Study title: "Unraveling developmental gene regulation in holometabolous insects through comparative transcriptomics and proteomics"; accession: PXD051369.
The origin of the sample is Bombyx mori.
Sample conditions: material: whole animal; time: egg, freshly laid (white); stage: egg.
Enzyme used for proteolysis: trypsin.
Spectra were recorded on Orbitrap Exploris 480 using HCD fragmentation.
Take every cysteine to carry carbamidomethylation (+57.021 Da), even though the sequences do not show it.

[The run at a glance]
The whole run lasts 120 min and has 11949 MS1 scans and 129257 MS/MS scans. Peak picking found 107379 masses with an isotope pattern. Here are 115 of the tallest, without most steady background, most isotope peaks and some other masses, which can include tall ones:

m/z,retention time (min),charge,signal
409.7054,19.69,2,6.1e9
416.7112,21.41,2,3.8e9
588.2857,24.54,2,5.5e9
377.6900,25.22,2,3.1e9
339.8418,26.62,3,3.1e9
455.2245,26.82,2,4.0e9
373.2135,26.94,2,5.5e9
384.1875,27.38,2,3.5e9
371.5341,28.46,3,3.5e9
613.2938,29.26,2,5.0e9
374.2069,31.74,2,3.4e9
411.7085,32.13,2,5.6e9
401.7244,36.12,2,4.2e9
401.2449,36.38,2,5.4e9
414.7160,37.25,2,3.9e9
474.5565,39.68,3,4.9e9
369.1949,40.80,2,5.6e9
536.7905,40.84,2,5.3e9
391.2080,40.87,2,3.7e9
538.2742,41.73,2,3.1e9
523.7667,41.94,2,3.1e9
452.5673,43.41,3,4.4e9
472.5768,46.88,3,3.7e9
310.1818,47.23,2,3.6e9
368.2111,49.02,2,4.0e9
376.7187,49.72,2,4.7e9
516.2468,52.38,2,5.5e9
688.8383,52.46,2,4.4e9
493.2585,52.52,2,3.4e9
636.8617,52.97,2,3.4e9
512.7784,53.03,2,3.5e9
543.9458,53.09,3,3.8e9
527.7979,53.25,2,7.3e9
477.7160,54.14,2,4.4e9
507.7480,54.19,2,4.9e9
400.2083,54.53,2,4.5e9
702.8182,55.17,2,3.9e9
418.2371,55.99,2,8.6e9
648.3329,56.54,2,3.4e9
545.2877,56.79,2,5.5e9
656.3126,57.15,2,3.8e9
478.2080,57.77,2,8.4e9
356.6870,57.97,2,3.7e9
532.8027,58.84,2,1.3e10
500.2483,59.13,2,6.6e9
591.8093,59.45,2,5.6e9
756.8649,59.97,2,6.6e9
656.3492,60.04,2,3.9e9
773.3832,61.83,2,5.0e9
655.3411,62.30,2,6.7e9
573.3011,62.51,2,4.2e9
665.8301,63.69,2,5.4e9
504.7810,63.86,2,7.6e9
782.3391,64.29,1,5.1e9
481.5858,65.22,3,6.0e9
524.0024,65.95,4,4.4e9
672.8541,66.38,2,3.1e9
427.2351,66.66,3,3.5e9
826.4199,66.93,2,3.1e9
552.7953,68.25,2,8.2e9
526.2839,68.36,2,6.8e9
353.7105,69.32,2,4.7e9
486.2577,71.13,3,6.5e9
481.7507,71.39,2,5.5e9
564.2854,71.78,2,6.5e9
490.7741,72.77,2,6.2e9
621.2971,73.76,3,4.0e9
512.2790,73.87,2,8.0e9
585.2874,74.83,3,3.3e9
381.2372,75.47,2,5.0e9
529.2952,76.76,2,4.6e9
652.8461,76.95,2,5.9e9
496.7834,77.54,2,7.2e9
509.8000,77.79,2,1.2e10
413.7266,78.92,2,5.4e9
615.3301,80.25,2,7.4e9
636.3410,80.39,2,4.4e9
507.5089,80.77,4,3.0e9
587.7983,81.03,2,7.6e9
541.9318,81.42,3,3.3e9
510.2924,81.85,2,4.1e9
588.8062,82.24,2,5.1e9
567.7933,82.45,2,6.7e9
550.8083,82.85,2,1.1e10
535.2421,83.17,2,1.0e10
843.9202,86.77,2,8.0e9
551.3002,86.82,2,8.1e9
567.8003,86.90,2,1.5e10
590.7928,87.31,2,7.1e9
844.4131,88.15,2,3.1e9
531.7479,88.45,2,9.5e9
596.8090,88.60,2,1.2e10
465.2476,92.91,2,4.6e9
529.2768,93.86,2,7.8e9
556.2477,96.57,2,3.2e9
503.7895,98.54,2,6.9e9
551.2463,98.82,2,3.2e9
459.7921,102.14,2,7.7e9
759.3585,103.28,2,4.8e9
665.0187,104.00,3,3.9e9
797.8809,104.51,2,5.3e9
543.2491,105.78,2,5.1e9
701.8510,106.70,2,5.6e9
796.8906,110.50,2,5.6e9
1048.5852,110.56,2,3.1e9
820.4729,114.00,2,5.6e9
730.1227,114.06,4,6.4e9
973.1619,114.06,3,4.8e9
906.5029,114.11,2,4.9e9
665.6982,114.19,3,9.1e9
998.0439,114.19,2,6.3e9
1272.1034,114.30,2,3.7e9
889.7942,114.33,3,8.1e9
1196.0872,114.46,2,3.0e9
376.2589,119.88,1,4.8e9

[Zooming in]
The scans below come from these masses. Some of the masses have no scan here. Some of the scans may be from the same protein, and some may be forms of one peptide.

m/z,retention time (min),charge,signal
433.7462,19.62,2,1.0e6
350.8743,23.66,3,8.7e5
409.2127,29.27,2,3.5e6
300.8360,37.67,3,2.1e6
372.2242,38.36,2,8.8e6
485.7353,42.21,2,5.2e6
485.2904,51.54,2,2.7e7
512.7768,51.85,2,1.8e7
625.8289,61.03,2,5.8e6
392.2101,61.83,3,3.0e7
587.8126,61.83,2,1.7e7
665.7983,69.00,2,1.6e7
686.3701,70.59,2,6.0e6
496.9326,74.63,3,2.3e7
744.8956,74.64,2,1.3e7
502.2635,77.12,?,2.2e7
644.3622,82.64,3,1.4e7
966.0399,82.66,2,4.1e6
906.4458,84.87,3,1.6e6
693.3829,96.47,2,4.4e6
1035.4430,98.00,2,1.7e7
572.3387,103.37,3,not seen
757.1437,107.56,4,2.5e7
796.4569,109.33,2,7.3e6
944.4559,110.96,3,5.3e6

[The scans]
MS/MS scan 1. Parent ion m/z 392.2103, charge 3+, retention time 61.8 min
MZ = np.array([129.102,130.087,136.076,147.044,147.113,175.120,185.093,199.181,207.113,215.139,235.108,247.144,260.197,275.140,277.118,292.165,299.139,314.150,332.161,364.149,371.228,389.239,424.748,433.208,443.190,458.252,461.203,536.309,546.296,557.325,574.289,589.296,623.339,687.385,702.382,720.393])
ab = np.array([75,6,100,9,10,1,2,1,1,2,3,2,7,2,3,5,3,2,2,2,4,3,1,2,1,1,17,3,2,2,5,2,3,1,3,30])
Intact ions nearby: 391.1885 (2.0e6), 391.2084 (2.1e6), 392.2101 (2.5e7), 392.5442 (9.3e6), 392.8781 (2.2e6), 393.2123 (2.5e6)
Sequences that fit: {"YYKPSFEIK": "99%"}
Fragment ions: 129.10 = y1-H2O, 130.09 = y1-NH3, 136.08 = immonium Y, 147.11 = y1, 185.09 = int PS, 207.11 = int SF-CO, 235.11 = int SF, 260.20 = y2, 277.12 = int FE, 292.17 = int YK, 299.14 = a2, 314.15 = int PSF-H2O, 332.16 = int PSF, 364.15 = int SFE, 371.23 = y3-H2O, 389.24 = y3, 424.75 = y7(2+), 461.20 = int PSFE, 536.31 = y4, 574.29 = int PSFEI, 623.34 = y5, 702.38 = y6-H2O, 720.39 = y6

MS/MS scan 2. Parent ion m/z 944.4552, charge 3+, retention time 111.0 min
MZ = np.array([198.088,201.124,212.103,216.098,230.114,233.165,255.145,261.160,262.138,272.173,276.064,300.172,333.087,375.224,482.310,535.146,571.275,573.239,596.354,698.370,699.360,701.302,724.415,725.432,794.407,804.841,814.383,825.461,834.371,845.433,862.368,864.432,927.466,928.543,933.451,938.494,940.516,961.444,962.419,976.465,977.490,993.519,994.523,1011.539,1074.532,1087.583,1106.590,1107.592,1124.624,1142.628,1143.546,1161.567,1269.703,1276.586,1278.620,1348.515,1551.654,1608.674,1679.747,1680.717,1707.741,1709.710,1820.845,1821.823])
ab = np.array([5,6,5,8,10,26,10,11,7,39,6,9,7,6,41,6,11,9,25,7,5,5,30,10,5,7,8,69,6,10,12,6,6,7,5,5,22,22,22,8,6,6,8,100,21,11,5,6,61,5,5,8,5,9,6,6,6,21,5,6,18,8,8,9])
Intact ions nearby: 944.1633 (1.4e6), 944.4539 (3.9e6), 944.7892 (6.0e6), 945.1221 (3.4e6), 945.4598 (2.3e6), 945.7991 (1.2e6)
Sequences that fit: {"FLDSFDHVLSDCDGVIWTQNPLPR": "99%"}
Fragment ions: 201.12 = int LS, 212.10 = int NP, 230.11 = int TQ, 233.17 = a2, 255.15 = y2-NH3, 261.16 = b2, 272.17 = y2, 276.06 = int DC, 300.17 = int IW, 333.09 = int CDG, 482.31 = y4, 596.35 = y5, 698.37 = y12(2+), 724.42 = y6, 804.84 = b14(2+), 825.46 = y7, 862.37 = b7, 933.45 = a8, 961.44 = b8, 993.52 = y8-H2O, 994.52 = y8-NH3, 1011.54 = y8, 1074.53 = b9, 1107.59 = y9-NH3, 1124.62 = y9, 1143.55 = b10-H2O, 1161.57 = b10, 1276.59 = b11, 1551.65 = b13, 1608.67 = b14, 1679.75 = a15, 1707.74 = b15, 1820.85 = b16

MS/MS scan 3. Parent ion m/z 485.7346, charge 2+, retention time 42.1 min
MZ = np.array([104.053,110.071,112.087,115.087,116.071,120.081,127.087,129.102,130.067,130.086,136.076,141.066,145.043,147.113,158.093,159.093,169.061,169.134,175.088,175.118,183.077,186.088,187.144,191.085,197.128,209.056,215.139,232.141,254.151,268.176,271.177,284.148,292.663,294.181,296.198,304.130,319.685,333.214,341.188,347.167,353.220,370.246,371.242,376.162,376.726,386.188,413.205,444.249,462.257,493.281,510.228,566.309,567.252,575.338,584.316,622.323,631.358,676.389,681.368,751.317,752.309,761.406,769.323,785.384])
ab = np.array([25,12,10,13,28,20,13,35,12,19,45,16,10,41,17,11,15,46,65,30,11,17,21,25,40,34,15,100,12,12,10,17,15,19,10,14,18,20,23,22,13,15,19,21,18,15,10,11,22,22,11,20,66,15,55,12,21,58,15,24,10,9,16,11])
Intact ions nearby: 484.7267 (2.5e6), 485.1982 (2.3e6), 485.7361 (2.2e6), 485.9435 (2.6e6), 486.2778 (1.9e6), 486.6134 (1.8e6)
Sequences that fit: {"ANYEAQFK": "85%"}
Fragment ions: 120.08 = immonium F, 129.10 = y1-H2O, 130.09 = y1-NH3, 136.08 = immonium Y, 147.11 = y1, 158.09 = a2, 169.06 = b2-NH3, 186.09 = b2, 294.18 = y2, 493.28 = y4, 622.32 = y5, 785.38 = y6
Probably mixed in: KRPSDPVTIESVK (3+, m/z 485.94): 333.21 = y3, 462.26 = y4, 575.34 = y5, 584.32 = b5, 676.39 = y6, 681.37 = b6

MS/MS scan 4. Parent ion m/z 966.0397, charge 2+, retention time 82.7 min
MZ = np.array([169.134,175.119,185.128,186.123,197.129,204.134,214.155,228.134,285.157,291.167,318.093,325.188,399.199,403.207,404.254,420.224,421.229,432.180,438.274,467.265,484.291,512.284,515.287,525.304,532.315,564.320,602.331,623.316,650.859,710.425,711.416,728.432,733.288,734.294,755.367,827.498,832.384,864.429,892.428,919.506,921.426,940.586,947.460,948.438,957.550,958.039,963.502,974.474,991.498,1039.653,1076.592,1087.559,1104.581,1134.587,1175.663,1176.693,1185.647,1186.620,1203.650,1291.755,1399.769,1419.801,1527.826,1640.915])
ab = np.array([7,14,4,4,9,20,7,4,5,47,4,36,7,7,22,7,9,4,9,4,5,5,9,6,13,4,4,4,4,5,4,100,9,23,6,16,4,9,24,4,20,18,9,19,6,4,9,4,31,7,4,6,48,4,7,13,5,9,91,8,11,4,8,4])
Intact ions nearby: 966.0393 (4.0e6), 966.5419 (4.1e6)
Sequences that fit: {"VGQNLQDHVLVPVQISGK": "99%"}
Fragment ions: 169.13 = int VP-CO, 186.12 = y2-H2O, 197.13 = int VP, 204.13 = y2, 228.13 = int NL, 285.16 = b3, 291.17 = y3, 325.19 = int PVQ, 399.20 = b4, 404.25 = y4, 438.27 = int PVQI, 484.29 = a5, 512.28 = b5, 515.29 = y5-NH3, 525.30 = int PVQIS, 532.32 = y5, 602.33 = b11(2+), 623.32 = b6-NH3, 650.86 = b12(2+), 710.43 = y7-H2O, 728.43 = y7, 755.37 = b7, 827.50 = y8, 864.43 = a8, 892.43 = b8, 940.59 = y9, 963.50 = a9, 974.47 = b9-NH3, 991.50 = b9, 1039.65 = y10, 1076.59 = a10, 1087.56 = b10-NH3, 1104.58 = b10, 1175.66 = a11, 1185.65 = b11-H2O, 1186.62 = b11-NH3, 1203.65 = b11, 1291.76 = y12, 1399.77 = b13, 1419.80 = y13, 1527.83 = b14, 1640.92 = b15

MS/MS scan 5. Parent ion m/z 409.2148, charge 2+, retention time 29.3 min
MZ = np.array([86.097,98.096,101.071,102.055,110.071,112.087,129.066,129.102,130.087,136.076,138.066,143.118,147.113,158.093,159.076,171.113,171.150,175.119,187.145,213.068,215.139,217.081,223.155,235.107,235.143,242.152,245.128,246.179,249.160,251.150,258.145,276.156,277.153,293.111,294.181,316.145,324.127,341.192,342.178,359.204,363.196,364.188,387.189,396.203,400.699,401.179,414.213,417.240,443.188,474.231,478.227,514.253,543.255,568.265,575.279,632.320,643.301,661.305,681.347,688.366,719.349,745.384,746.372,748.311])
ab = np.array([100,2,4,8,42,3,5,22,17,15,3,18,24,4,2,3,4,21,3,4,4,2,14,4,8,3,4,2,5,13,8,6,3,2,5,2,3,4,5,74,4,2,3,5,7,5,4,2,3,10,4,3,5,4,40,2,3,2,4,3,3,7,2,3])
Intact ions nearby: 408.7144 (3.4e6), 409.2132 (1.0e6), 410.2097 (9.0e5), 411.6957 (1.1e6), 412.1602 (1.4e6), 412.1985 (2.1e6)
Sequences that fit: {"AGITDPSR as its M+1 isotope": "99%"}
Fragment ions: 86.10 = immonium L/I, 101.07 = a2, 112.09 = immonium R-NH3, 129.07 = b2, 143.12 = int GI-CO, 158.09 = y1-NH3, 171.11 = int GI, 175.12 = y1, 187.15 = int IT-CO, 215.14 = int IT, 217.08 = int TD, 242.15 = b3, 245.13 = y2-NH3, 341.19 = y3-H2O, 342.18 = y3-NH3, 359.20 = y3, 364.19 = y7-H2O(2+), 387.19 = int GITD, 474.23 = y4, 575.28 = y5, 688.37 = y6, 745.38 = y7

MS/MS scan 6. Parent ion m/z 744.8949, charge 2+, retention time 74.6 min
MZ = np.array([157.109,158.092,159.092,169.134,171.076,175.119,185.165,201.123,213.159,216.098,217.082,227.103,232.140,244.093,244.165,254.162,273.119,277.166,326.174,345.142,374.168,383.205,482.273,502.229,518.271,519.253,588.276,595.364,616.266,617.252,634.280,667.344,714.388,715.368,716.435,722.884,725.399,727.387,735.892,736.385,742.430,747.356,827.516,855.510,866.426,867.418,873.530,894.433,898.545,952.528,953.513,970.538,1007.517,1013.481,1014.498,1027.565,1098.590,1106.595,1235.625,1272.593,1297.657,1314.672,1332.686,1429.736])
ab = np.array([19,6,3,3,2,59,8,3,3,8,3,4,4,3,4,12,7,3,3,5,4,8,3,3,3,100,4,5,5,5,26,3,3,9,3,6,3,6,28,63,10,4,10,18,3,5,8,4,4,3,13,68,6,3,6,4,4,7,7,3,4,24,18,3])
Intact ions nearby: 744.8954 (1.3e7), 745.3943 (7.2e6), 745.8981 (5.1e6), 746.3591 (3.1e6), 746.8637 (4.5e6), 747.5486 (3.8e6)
Sequences that fit: {"RPEVLFIN[Deamidated]GATDR": "99%"}
Fragment ions: 157.11 = y1-H2O, 158.09 = y1-NH3, 175.12 = y1, 185.17 = int VL-CO, 213.16 = int VL, 217.08 = int TD, 227.10 = int PE, 244.09 = int N[Deamidated]GA, 254.16 = b2, 273.12 = y2-NH3, 326.17 = int PEV, 345.14 = int N[Deamidated]GAT, 374.17 = y3-NH3, 383.21 = b3, 482.27 = b4, 502.23 = y5-NH3, 519.25 = y5, 595.36 = b5, 616.27 = y6-H2O, 617.25 = y6-NH3, 634.28 = y6, 725.40 = b6-NH3, 735.89 = p-H2O(2+), 736.39 = p-NH3(2+), 742.43 = b6, 827.52 = a7, 855.51 = b7, 894.43 = y8, 952.53 = b8-H2O, 953.51 = b8-NH3, 970.54 = b8, 1007.52 = y9, 1027.57 = b9, 1098.59 = b10, 1106.60 = y10, 1235.63 = y11, 1297.66 = b12-NH3, 1314.67 = b12, 1332.69 = y12

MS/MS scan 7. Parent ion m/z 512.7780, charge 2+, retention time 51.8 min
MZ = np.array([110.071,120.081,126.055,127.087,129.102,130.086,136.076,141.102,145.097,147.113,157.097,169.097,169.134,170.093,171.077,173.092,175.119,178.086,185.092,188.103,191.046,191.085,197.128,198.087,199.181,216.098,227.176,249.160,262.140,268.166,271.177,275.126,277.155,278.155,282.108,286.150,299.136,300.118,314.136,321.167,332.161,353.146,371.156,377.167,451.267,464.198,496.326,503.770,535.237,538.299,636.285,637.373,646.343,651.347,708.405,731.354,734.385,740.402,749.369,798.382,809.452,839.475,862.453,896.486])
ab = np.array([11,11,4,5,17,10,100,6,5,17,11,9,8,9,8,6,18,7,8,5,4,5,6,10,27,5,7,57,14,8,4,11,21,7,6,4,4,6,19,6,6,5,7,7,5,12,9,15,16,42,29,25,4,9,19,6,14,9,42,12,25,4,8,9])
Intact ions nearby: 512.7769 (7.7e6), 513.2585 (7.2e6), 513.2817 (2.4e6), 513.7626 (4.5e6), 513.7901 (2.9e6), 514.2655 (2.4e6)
Sequences that fit: {"QSTAVSYLR": "90%"}
Fragment ions: 136.08 = immonium Y, 175.12 = y1, 188.10 = a2, 198.09 = b2-H2O, 216.10 = b2, 271.18 = y2-NH3, 299.14 = b3-H2O, 300.12 = b3-NH3, 371.16 = b4-NH3, 451.27 = y3, 503.77 = p-H2O(2+), 538.30 = y4, 637.37 = y5, 708.41 = y6, 809.45 = y7, 896.49 = y8

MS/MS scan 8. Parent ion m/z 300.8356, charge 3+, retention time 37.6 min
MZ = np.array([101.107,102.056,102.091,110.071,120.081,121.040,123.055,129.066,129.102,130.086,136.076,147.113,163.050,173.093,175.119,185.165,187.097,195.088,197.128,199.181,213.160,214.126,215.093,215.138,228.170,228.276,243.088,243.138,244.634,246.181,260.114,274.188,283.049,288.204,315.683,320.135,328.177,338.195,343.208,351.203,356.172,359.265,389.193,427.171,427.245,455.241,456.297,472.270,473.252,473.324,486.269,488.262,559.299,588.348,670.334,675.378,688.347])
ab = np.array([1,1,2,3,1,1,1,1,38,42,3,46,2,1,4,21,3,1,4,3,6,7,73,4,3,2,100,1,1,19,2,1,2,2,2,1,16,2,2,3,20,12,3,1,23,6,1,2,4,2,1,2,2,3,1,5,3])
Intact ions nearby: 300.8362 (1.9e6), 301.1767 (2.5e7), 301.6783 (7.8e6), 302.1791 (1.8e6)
Sequences that fit: {"VLEAHGFK": "98%"}
Fragment ions: 101.11 = immonium K, 102.06 = immonium E, 110.07 = immonium H, 120.08 = immonium F, 129.10 = y1-H2O, 130.09 = y1-NH3, 147.11 = y1, 185.17 = a2, 213.16 = b2, 244.63 = y4(2+), 351.20 = y3, 488.26 = y4, 559.30 = y5, 670.33 = y6-H2O, 688.35 = y6

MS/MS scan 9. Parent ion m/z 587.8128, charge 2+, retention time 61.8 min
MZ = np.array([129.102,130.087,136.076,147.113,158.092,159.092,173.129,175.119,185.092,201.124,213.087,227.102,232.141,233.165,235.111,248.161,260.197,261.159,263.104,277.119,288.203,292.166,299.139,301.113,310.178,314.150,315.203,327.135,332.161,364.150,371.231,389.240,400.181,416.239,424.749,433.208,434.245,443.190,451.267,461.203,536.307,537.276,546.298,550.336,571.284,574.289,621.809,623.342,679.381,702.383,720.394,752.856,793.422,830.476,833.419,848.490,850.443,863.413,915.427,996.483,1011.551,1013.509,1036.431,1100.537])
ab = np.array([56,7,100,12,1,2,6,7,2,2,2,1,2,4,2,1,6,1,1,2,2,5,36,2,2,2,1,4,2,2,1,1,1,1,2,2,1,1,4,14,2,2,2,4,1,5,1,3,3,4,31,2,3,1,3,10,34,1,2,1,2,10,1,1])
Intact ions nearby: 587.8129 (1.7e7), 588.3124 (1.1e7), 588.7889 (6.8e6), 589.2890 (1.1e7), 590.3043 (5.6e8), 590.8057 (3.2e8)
Same neutral mass as scan 1, at another charge and at about the same time. The peaks in common include scan 1's y1, y2, y3, y4, y5, y6 and y7(2+).
Sequences that fit: {"YYKPSFEIK": "99%"}
Fragment ions: 129.10 = y1-H2O, 130.09 = y1-NH3, 136.08 = immonium Y, 147.11 = y1, 185.09 = int PS, 260.20 = y2, 277.12 = int FE, 292.17 = int YK, 299.14 = a2, 314.15 = int PSF-H2O, 327.14 = b2, 332.16 = int PSF, 364.15 = int SFE, 371.23 = y3-H2O, 389.24 = y3, 416.24 = y7-NH3(2+), 424.75 = y7(2+), 461.20 = int PSFE, 536.31 = y4, 574.29 = int PSFEI, 623.34 = y5, 702.38 = y6-H2O, 720.39 = y6, 830.48 = y7-H2O, 848.49 = y7, 915.43 = b7, 1011.55 = y8

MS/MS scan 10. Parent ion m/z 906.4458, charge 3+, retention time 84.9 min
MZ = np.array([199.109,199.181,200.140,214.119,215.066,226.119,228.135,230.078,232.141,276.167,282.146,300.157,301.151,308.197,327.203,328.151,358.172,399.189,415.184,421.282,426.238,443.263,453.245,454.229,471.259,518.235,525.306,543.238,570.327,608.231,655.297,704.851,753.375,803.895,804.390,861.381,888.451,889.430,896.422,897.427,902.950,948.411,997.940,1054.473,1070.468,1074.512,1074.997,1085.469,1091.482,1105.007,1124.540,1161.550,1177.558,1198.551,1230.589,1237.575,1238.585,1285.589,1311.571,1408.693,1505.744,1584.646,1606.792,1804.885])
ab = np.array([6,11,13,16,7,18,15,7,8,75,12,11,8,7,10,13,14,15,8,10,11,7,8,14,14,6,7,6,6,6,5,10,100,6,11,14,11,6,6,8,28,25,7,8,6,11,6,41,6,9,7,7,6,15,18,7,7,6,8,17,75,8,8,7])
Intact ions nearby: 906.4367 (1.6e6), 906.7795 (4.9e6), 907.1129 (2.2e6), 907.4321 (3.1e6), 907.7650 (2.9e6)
Sequences that fit: {"GSVNLVDNNPTTPPLIHSGYYSDTR": "99%"}
Fragment ions: 199.11 = int PT, 200.14 = int NL-CO, 214.12 = int VN, 226.12 = b3-H2O, 228.14 = int NL, 230.08 = int DN, 276.17 = y2, 282.15 = int PTT-H2O, 300.16 = int PTT, 301.15 = int SVN, 308.20 = int PPL, 327.20 = int VNL, 358.17 = b4, 421.28 = int PPLI, 443.26 = a5, 453.25 = b5-H2O, 454.23 = b5-NH3, 471.26 = b5, 543.24 = y9(2+), 570.33 = b6, 704.85 = y12(2+), 753.38 = y13(2+), 803.90 = y14(2+), 804.39 = y14(2+) M+1, 861.38 = y7, 896.42 = b9-NH3, 902.95 = y16(2+), 948.41 = y8, 1074.51 = y19(2+), 1085.47 = y9, 1198.55 = y10, 1408.69 = y12, 1505.74 = y13, 1606.79 = y14, 1804.89 = y16

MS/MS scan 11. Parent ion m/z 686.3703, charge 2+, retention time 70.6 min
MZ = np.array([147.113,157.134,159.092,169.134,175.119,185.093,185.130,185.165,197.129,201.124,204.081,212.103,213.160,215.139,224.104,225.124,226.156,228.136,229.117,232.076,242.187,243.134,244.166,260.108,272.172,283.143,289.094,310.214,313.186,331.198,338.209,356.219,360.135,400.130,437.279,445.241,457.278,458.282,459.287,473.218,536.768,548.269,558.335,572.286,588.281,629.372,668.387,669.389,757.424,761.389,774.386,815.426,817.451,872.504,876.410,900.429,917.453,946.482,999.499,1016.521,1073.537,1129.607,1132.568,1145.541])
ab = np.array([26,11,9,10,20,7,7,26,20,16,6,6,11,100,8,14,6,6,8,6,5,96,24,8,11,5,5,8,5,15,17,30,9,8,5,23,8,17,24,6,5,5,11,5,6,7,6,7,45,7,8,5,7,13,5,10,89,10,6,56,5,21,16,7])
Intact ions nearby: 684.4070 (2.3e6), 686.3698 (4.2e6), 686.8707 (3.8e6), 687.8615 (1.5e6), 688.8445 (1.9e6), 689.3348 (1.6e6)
Sequences that fit: {"EIIVCAGAINSPK": "99%"}
Fragment ions: 147.11 = y1, 157.13 = int AI-CO, 185.09 = int SP, 185.13 = int AI, 185.17 = int IV-CO, 204.08 = int CA-CO, 213.16 = int IV, 215.14 = a2, 225.12 = b2-H2O, 226.16 = y2-H2O, 228.14 = int IN, 232.08 = int CA, 243.13 = b2, 244.17 = y2, 260.11 = int VC, 313.19 = y3-H2O, 331.20 = y3, 338.21 = b3-H2O, 356.22 = b3, 360.14 = int CAGA, 437.28 = b4-H2O, 445.24 = y4, 757.42 = y8, 900.43 = y9-NH3, 917.45 = y9, 999.50 = y10-NH3, 1016.52 = y10, 1129.61 = y11

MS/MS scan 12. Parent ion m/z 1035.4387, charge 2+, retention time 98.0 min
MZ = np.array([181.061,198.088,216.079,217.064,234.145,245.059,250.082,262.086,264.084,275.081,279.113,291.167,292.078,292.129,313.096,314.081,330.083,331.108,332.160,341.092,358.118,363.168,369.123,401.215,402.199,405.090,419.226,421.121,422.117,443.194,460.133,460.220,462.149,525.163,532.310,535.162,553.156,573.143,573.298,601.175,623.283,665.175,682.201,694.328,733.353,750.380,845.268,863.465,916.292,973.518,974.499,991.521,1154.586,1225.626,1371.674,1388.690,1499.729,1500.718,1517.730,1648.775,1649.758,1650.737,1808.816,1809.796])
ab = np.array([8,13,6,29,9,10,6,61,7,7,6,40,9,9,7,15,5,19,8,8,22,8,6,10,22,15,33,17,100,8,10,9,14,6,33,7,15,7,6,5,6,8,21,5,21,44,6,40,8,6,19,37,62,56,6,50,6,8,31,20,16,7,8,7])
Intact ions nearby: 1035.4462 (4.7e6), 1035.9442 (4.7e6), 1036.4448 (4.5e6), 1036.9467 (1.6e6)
Sequences that fit: not identified

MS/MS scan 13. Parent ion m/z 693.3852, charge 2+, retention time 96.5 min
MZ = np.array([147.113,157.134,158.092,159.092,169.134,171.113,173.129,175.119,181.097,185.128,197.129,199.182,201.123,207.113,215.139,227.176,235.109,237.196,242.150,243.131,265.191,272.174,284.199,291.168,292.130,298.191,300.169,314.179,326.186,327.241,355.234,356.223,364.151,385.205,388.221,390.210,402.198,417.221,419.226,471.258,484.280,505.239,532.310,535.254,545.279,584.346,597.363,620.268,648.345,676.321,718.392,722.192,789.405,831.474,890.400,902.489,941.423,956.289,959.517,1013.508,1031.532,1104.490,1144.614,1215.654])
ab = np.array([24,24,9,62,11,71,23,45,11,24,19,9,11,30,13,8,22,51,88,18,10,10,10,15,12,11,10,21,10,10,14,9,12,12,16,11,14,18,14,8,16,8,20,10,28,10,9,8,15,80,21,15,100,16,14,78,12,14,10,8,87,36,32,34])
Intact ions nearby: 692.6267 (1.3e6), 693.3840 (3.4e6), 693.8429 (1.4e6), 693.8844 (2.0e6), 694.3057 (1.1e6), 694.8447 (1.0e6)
Sequences that fit: {"AVALEILMQNQR": "99%"}
Fragment ions: 157.13 = int AL-CO, 158.09 = y1-NH3, 171.11 = b2, 175.12 = y1, 185.13 = int AL, 199.18 = int IL-CO, 227.18 = int IL, 242.15 = b3, 284.20 = int VAL, 327.24 = a4, 355.23 = b4, 417.22 = y3, 484.28 = b5, 545.28 = y4, 597.36 = b6, 676.32 = y5, 789.41 = y6, 902.49 = y7, 1031.53 = y8, 1144.61 = y9, 1215.65 = y10

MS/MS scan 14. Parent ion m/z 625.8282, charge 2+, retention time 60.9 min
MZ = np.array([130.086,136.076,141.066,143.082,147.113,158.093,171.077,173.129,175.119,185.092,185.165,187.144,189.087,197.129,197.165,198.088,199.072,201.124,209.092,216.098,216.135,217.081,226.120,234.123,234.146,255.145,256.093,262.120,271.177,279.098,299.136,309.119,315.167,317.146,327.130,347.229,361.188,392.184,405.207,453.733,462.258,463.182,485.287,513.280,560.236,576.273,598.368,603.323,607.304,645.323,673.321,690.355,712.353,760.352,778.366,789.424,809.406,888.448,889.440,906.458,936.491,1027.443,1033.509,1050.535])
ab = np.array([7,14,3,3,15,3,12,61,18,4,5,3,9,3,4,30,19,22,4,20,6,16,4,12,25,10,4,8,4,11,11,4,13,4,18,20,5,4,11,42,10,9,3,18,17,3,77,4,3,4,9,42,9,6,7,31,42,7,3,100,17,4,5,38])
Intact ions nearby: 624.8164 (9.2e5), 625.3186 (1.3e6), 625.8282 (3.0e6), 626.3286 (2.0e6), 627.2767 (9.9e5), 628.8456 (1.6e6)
Sequences that fit: {"TVNFVSNNSIR": "65%", "TVNFVSNNSLR": "35%"}
These differ only by I and L, which have the same mass.
Fragment ions (top candidate): 158.09 = y1-NH3, 173.13 = a2, 175.12 = y1, 201.12 = b2, 271.18 = y2-NH3, 315.17 = b3, 361.19 = int VNF, 603.32 = y5, 673.32 = y6-NH3, 690.36 = y6, 789.42 = y7, 936.49 = y8, 1033.51 = y9-NH3, 1050.54 = y9

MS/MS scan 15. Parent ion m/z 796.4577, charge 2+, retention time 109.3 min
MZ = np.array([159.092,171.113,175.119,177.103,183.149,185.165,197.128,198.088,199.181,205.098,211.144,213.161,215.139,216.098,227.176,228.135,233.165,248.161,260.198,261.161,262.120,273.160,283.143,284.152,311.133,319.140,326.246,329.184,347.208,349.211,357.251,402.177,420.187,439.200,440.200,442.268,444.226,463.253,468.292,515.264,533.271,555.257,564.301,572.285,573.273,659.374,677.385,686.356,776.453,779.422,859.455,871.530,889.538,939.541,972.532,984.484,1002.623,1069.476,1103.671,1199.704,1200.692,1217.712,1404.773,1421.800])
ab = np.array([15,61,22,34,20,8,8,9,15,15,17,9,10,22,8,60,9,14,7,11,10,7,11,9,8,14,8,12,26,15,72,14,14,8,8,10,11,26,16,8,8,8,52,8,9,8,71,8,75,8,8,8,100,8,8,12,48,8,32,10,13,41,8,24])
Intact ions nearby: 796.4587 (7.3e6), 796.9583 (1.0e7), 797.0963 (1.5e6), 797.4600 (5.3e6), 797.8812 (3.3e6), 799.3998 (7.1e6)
Sequences that fit: {"AVGFNTLLVLTNTTK": "99%"}
Fragment ions: 171.11 = b2, 177.10 = int GF-CO, 185.17 = int LV-CO, 197.13 = int TL-H2O, 198.09 = int NT-H2O, 199.18 = int LL-CO, 205.10 = int GF, 213.16 = int LV, 215.14 = int TL, 216.10 = int NT, 227.18 = int LL, 228.14 = b3, 248.16 = y2, 262.12 = int FN, 319.14 = int GFN, 326.25 = int LLV, 329.18 = int NTL, 349.21 = y3, 420.19 = int GFNT, 442.27 = int NTLL, 463.25 = y4, 564.30 = y5, 572.29 = b6-H2O, 573.27 = b6-NH3, 659.37 = y6-H2O, 677.39 = y6, 686.36 = b7-NH3, 776.45 = y7, 871.53 = y8-H2O, 889.54 = y8, 1002.62 = y9, 1103.67 = y10, 1199.70 = y11-H2O, 1200.69 = y11-NH3, 1217.71 = y11, 1404.77 = y13-NH3, 1421.80 = y13

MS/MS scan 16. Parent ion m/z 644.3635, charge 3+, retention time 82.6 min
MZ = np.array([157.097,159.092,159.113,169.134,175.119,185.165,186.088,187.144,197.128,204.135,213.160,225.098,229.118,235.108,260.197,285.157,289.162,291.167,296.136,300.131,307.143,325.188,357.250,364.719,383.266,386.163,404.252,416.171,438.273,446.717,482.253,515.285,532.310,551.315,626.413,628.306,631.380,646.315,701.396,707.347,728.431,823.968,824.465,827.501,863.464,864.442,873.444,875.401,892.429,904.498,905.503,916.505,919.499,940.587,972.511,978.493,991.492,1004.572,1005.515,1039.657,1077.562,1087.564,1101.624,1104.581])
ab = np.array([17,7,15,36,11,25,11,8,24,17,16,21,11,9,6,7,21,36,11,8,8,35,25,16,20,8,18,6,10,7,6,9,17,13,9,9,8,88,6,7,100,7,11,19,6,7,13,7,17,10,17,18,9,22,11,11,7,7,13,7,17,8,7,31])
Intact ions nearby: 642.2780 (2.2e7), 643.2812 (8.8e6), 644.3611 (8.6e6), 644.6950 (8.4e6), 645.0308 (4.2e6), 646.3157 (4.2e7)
Same neutral mass as scan 4, at another charge and at about the same time. The peaks in common include that scan's y2, y3, y4, y5, y7, y8, y9 and y10.
Sequences that fit: {"VGQNLQDHVLVPVQISGK": "99%"}
Fragment ions: 157.10 = b2, 204.14 = y2, 285.16 = b3, 291.17 = y3, 300.13 = int GQN, 325.19 = int PVQ, 364.72 = y7(2+), 404.25 = y4, 438.27 = int PVQI, 446.72 = b8(2+), 515.29 = y5-NH3, 532.31 = y5, 631.38 = y6, 701.40 = y13-H2O(2+), 728.43 = y7, 823.97 = y15(2+), 824.47 = y15(2+) M+1, 827.50 = y8, 875.40 = b8-NH3, 892.43 = b8, 916.51 = y17(2+), 940.59 = y9, 991.49 = b9, 1039.66 = y10, 1087.56 = b10-NH3, 1104.58 = b10

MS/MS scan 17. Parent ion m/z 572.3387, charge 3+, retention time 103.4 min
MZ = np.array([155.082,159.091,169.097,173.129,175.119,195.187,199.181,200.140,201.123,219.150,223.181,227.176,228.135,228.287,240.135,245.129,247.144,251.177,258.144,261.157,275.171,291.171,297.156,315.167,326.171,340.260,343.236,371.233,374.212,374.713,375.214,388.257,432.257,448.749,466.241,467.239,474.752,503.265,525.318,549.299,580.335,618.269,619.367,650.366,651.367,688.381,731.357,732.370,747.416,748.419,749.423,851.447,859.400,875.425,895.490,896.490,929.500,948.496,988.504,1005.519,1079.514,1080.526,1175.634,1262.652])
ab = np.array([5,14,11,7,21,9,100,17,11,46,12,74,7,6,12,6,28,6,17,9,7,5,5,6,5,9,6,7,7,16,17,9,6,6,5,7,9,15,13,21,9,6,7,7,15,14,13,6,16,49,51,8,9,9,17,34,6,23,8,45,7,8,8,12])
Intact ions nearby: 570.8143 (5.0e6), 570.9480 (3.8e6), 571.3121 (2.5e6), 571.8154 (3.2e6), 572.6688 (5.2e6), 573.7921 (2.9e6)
Sequences that fit: {"LLLLSGIGPYYHLQK": "90%"}
Fragment ions: 199.18 = a2, 227.18 = b2, 228.14 = int GIG, 258.14 = y2-NH3, 275.17 = y2, 315.17 = int SGIG, 340.26 = b3, 371.23 = y3-NH3, 388.26 = y3, 466.24 = y7-NH3(2+), 474.75 = y7(2+), 503.27 = y8(2+), 525.32 = y4, 688.38 = y5, 851.45 = y6, 948.50 = y7, 988.50 = y8-NH3, 1005.52 = y8, 1175.63 = y10, 1262.65 = y11

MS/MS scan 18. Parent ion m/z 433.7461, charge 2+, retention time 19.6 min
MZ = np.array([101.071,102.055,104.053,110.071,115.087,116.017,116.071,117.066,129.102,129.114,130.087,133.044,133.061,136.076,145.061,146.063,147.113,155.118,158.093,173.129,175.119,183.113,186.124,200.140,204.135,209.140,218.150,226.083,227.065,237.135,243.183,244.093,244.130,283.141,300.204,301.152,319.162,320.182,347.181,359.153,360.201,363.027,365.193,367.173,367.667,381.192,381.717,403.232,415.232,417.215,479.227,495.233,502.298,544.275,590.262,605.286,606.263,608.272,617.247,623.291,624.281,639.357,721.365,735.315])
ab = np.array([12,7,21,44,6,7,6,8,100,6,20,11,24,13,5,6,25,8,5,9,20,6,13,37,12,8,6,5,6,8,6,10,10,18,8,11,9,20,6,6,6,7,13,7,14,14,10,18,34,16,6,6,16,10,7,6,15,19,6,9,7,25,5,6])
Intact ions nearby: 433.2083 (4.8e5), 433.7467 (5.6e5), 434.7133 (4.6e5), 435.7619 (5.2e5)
Sequences that fit: {"NIHVAQGK": "99%"}
Fragment ions: 101.07 = immonium Q, 110.07 = immonium H, 129.10 = y1-H2O, 130.09 = y1-NH3, 147.11 = y1, 186.12 = y2-H2O, 200.14 = a2, 204.14 = y2, 320.18 = y6(2+), 347.18 = b3-H2O, 365.19 = b3, 403.23 = y4, 502.30 = y5, 639.36 = y6

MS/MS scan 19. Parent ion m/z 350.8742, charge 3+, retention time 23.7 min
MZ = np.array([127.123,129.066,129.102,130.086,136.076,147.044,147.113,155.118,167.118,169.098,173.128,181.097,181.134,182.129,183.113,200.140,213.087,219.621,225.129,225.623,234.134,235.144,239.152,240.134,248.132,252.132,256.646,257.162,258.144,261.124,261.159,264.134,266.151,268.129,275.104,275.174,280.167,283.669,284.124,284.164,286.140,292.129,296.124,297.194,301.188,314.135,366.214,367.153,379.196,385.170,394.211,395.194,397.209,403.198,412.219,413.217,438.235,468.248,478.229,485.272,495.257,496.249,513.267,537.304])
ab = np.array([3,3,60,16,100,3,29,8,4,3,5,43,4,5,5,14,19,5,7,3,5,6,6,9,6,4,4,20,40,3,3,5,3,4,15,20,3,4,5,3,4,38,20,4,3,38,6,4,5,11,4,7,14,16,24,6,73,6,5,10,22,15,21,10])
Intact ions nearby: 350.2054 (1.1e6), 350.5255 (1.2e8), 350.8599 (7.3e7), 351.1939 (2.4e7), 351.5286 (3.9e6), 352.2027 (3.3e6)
Sequences that fit: unidentified
A peptide near this m/z would explain some peaks: KAPDTVYQK (3+, m/z 350.53): 147.11 = y1, 200.14 = b2, 275.17 = y2, 297.19 = b3, 412.22 = b4, 438.24 = y3, 513.27 = b5, 537.30 = y4

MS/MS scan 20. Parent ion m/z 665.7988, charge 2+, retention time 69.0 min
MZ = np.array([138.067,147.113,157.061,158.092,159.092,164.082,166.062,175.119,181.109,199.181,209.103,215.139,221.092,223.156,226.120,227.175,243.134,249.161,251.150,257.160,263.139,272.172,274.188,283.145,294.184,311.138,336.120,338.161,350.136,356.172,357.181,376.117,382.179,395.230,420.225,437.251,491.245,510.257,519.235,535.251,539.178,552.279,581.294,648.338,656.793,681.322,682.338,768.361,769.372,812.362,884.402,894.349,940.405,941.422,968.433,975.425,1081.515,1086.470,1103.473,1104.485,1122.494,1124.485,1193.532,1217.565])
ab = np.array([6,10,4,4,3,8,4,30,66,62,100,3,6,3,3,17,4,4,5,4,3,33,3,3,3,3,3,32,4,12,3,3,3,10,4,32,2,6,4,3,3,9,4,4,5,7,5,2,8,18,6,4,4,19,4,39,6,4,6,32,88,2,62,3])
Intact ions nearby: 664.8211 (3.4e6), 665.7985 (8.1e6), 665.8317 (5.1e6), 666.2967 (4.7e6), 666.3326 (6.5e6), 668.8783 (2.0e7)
Sequences that fit: {"HAFYMEDYVR": "99%"}
Fragment ions: 158.09 = y1-NH3, 175.12 = y1, 181.11 = a2, 209.10 = b2, 257.16 = y2-NH3, 263.14 = int YV, 274.19 = y2, 283.15 = int FY-CO, 311.14 = int FY, 338.16 = b3-H2O, 356.17 = b3, 376.12 = int MED, 382.18 = int AFY, 420.23 = y3-NH3, 437.25 = y3, 519.24 = b4, 535.25 = y4-NH3, 539.18 = int YMED, 552.28 = y4, 656.79 = p-H2O(2+), 681.32 = y5, 812.36 = y6, 894.35 = b7, 975.43 = y7, 1104.49 = y8-H2O, 1122.49 = y8, 1193.53 = y9
Probably mixed in: IIYGDSTADTFK (2+, m/z 665.83): 147.11 = y1, 227.18 = b2, 294.18 = y2, 395.23 = y3, 510.26 = y4, 581.29 = y5, 682.34 = y6, 769.37 = y7, 884.40 = y8, 941.42 = y9, 1217.57 = y11

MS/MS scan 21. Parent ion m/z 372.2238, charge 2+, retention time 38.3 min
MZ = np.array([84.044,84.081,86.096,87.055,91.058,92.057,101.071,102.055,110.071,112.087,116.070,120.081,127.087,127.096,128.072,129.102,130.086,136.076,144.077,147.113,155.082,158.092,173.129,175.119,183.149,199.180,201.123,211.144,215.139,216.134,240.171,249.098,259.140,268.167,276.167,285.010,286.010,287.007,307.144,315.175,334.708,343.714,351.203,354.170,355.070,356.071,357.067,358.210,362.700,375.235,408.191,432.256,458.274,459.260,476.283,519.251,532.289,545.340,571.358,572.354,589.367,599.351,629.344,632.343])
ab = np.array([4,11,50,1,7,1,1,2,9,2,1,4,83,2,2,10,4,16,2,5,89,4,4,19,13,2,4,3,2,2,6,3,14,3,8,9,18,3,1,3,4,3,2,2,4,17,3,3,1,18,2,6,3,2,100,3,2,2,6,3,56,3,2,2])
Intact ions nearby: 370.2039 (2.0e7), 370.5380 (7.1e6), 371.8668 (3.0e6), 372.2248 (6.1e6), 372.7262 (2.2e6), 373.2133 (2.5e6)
Sequences that fit: {"GPITVTR": "99%"}
Fragment ions: 86.10 = immonium L/I, 112.09 = immonium R-NH3, 127.09 = a2, 155.08 = b2, 158.09 = y1-NH3, 173.13 = int TV-CO, 175.12 = y1, 183.15 = int PI-CO, 201.12 = int TV, 211.14 = int PI, 215.14 = int IT, 240.17 = a3, 259.14 = y2-NH3, 268.17 = b3, 276.17 = y2, 334.71 = y6-H2O(2+), 343.71 = y6(2+), 351.20 = b4-H2O, 358.21 = y3-NH3, 375.24 = y3, 458.27 = y4-H2O, 459.26 = y4-NH3, 476.28 = y4, 571.36 = y5-H2O, 589.37 = y5

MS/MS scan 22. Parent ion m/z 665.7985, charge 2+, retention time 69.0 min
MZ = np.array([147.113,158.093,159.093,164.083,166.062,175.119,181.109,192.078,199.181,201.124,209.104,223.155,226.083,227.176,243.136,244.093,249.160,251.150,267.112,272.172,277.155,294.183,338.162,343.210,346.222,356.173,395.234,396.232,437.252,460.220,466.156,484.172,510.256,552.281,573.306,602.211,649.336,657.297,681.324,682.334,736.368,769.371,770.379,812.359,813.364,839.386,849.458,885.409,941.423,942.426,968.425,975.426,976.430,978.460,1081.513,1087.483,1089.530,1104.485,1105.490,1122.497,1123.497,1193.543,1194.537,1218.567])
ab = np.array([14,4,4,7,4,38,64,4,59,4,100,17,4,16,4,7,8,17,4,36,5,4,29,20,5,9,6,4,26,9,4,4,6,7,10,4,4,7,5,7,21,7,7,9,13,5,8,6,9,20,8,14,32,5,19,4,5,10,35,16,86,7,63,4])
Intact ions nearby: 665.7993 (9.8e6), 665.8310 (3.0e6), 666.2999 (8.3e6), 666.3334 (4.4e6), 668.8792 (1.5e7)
The same precursor as scan 20 and at about the same time. Recurring here: scan 20's y1, y3, y4, y5, y6, y7, y8 and y9.
Sequences that fit: {"HAFYMEDYVR": "99%"}
Fragment ions: 158.09 = y1-NH3, 175.12 = y1, 181.11 = a2, 209.10 = b2, 338.16 = b3-H2O, 356.17 = b3, 437.25 = y3, 552.28 = y4, 681.32 = y5, 812.36 = y6, 975.43 = y7, 1104.49 = y8-H2O, 1122.50 = y8, 1193.54 = y9

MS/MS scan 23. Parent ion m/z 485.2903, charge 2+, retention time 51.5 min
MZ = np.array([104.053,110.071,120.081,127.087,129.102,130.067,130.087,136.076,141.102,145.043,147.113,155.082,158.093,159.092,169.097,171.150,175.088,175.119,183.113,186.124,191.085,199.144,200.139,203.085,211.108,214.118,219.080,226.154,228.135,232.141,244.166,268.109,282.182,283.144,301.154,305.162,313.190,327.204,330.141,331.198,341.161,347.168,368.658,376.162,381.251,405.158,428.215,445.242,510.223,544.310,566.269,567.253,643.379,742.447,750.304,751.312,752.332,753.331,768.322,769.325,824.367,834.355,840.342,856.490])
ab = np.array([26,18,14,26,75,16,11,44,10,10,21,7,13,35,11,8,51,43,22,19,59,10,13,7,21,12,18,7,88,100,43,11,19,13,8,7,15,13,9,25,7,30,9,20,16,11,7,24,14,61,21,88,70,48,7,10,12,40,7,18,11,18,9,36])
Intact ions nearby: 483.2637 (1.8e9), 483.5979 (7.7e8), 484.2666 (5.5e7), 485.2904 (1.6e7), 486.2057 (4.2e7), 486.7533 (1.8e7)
Sequences that fit: {"INVVVNSPK": "99%"}
Fragment ions: 129.10 = y1-H2O, 130.09 = y1-NH3, 147.11 = y1, 200.14 = a2, 211.11 = b2-NH3, 214.12 = y4-H2O(2+), 226.15 = y2-H2O, 228.14 = b2, 244.17 = y2, 313.19 = y3-H2O, 327.20 = b3, 331.20 = y3, 428.22 = y4-NH3, 445.24 = y4, 544.31 = y5, 643.38 = y6, 742.45 = y7, 856.49 = y8

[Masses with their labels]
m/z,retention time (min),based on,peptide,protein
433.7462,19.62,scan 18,NIHVAQGK,Glucose-methanol-choline oxidoreductase N-terminal domain-containing protein (A0A8R2LYU6)
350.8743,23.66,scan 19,no label,-
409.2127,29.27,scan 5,AGITDPSR as its M+1 isotope,4-nitrophenylphosphatase (A0A8R2AI74)
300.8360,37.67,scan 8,VLEAHGFK,4-nitrophenylphosphatase (A0A8R2AI74)
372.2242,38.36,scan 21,GPITVTR,Glucose-methanol-choline oxidoreductase N-terminal domain-containing protein (A0A8R2LYU6)
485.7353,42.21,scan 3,ANYEAQFK,4-nitrophenylphosphatase (A0A8R2AI74)
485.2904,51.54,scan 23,INVVVNSPK,Glucose-methanol-choline oxidoreductase N-terminal domain-containing protein (A0A8R2LYU6)
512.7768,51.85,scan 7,QSTAVSYLR,Glucose-methanol-choline oxidoreductase N-terminal domain-containing protein (A0A8R2LYU6)
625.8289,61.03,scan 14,TVNFVSNNSIR (I or L uncertain),4-nitrophenylphosphatase (A0A8R2AI74)
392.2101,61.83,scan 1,YYKPSFEIK,Glucose-methanol-choline oxidoreductase N-terminal domain-containing protein (A0A8R2LYU6)
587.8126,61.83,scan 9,YYKPSFEIK,Glucose-methanol-choline oxidoreductase N-terminal domain-containing protein (A0A8R2LYU6)
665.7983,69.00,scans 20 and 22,HAFYMEDYVR,Glucose-methanol-choline oxidoreductase N-terminal domain-containing protein (A0A8R2LYU6)
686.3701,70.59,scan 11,EIIVCAGAINSPK,Glucose-methanol-choline oxidoreductase N-terminal domain-containing protein (A0A8R2LYU6)
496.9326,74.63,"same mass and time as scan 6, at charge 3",RPEVLFIN[Deamidated]GATDR,4-nitrophenylphosphatase (A0A8R2AI74)
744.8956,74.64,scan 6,RPEVLFIN[Deamidated]GATDR,4-nitrophenylphosphatase (A0A8R2AI74)
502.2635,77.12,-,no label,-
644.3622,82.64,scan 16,VGQNLQDHVLVPVQISGK,Glucose-methanol-choline oxidoreductase N-terminal domain-containing protein (A0A8R2LYU6)
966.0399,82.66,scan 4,VGQNLQDHVLVPVQISGK,Glucose-methanol-choline oxidoreductase N-terminal domain-containing protein (A0A8R2LYU6)
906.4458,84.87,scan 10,GSVNLVDNNPTTPPLIHSGYYSDTR,Glucose-methanol-choline oxidoreductase N-terminal domain-containing protein (A0A8R2LYU6)
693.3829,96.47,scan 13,AVALEILMQNQR,Glucose-methanol-choline oxidoreductase N-terminal domain-containing protein (A0A8R2LYU6)
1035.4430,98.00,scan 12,no label,-
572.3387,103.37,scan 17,LLLLSGIGPYYHLQK,Glucose-methanol-choline oxidoreductase N-terminal domain-containing protein (A0A8R2LYU6)
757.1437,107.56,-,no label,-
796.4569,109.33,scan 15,AVGFNTLLVLTNTTK,4-nitrophenylphosphatase (A0A8R2AI74)
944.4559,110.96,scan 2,FLDSFDHVLSDCDGVIWTQNPLPR,4-nitrophenylphosphatase (A0A8R2AI74)

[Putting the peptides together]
- Scans 1, 4, 7, 9, 10, 11, 13, 16, 17, 18, 20, 21, 22 and 23: 11 peptides of Glucose-methanol-choline oxidoreductase N-terminal domain-containing protein (A0A8R2LYU6). These scans cover residues 38-46, 124-131, 196-202, 247-255, 282-293, 302-329, 332-358, 452-476 and 481-490 of its 599 residues.
- Scans 2, 3, 5, 6, 8, 14 and 15: 7 peptides of 4-nitrophenylphosphatase (A0A8R2AI74). These scans cover residues 19-42, 56-66, 69-76, 118-125, 175-187, 233-240 and 257-271 of its 296 residues.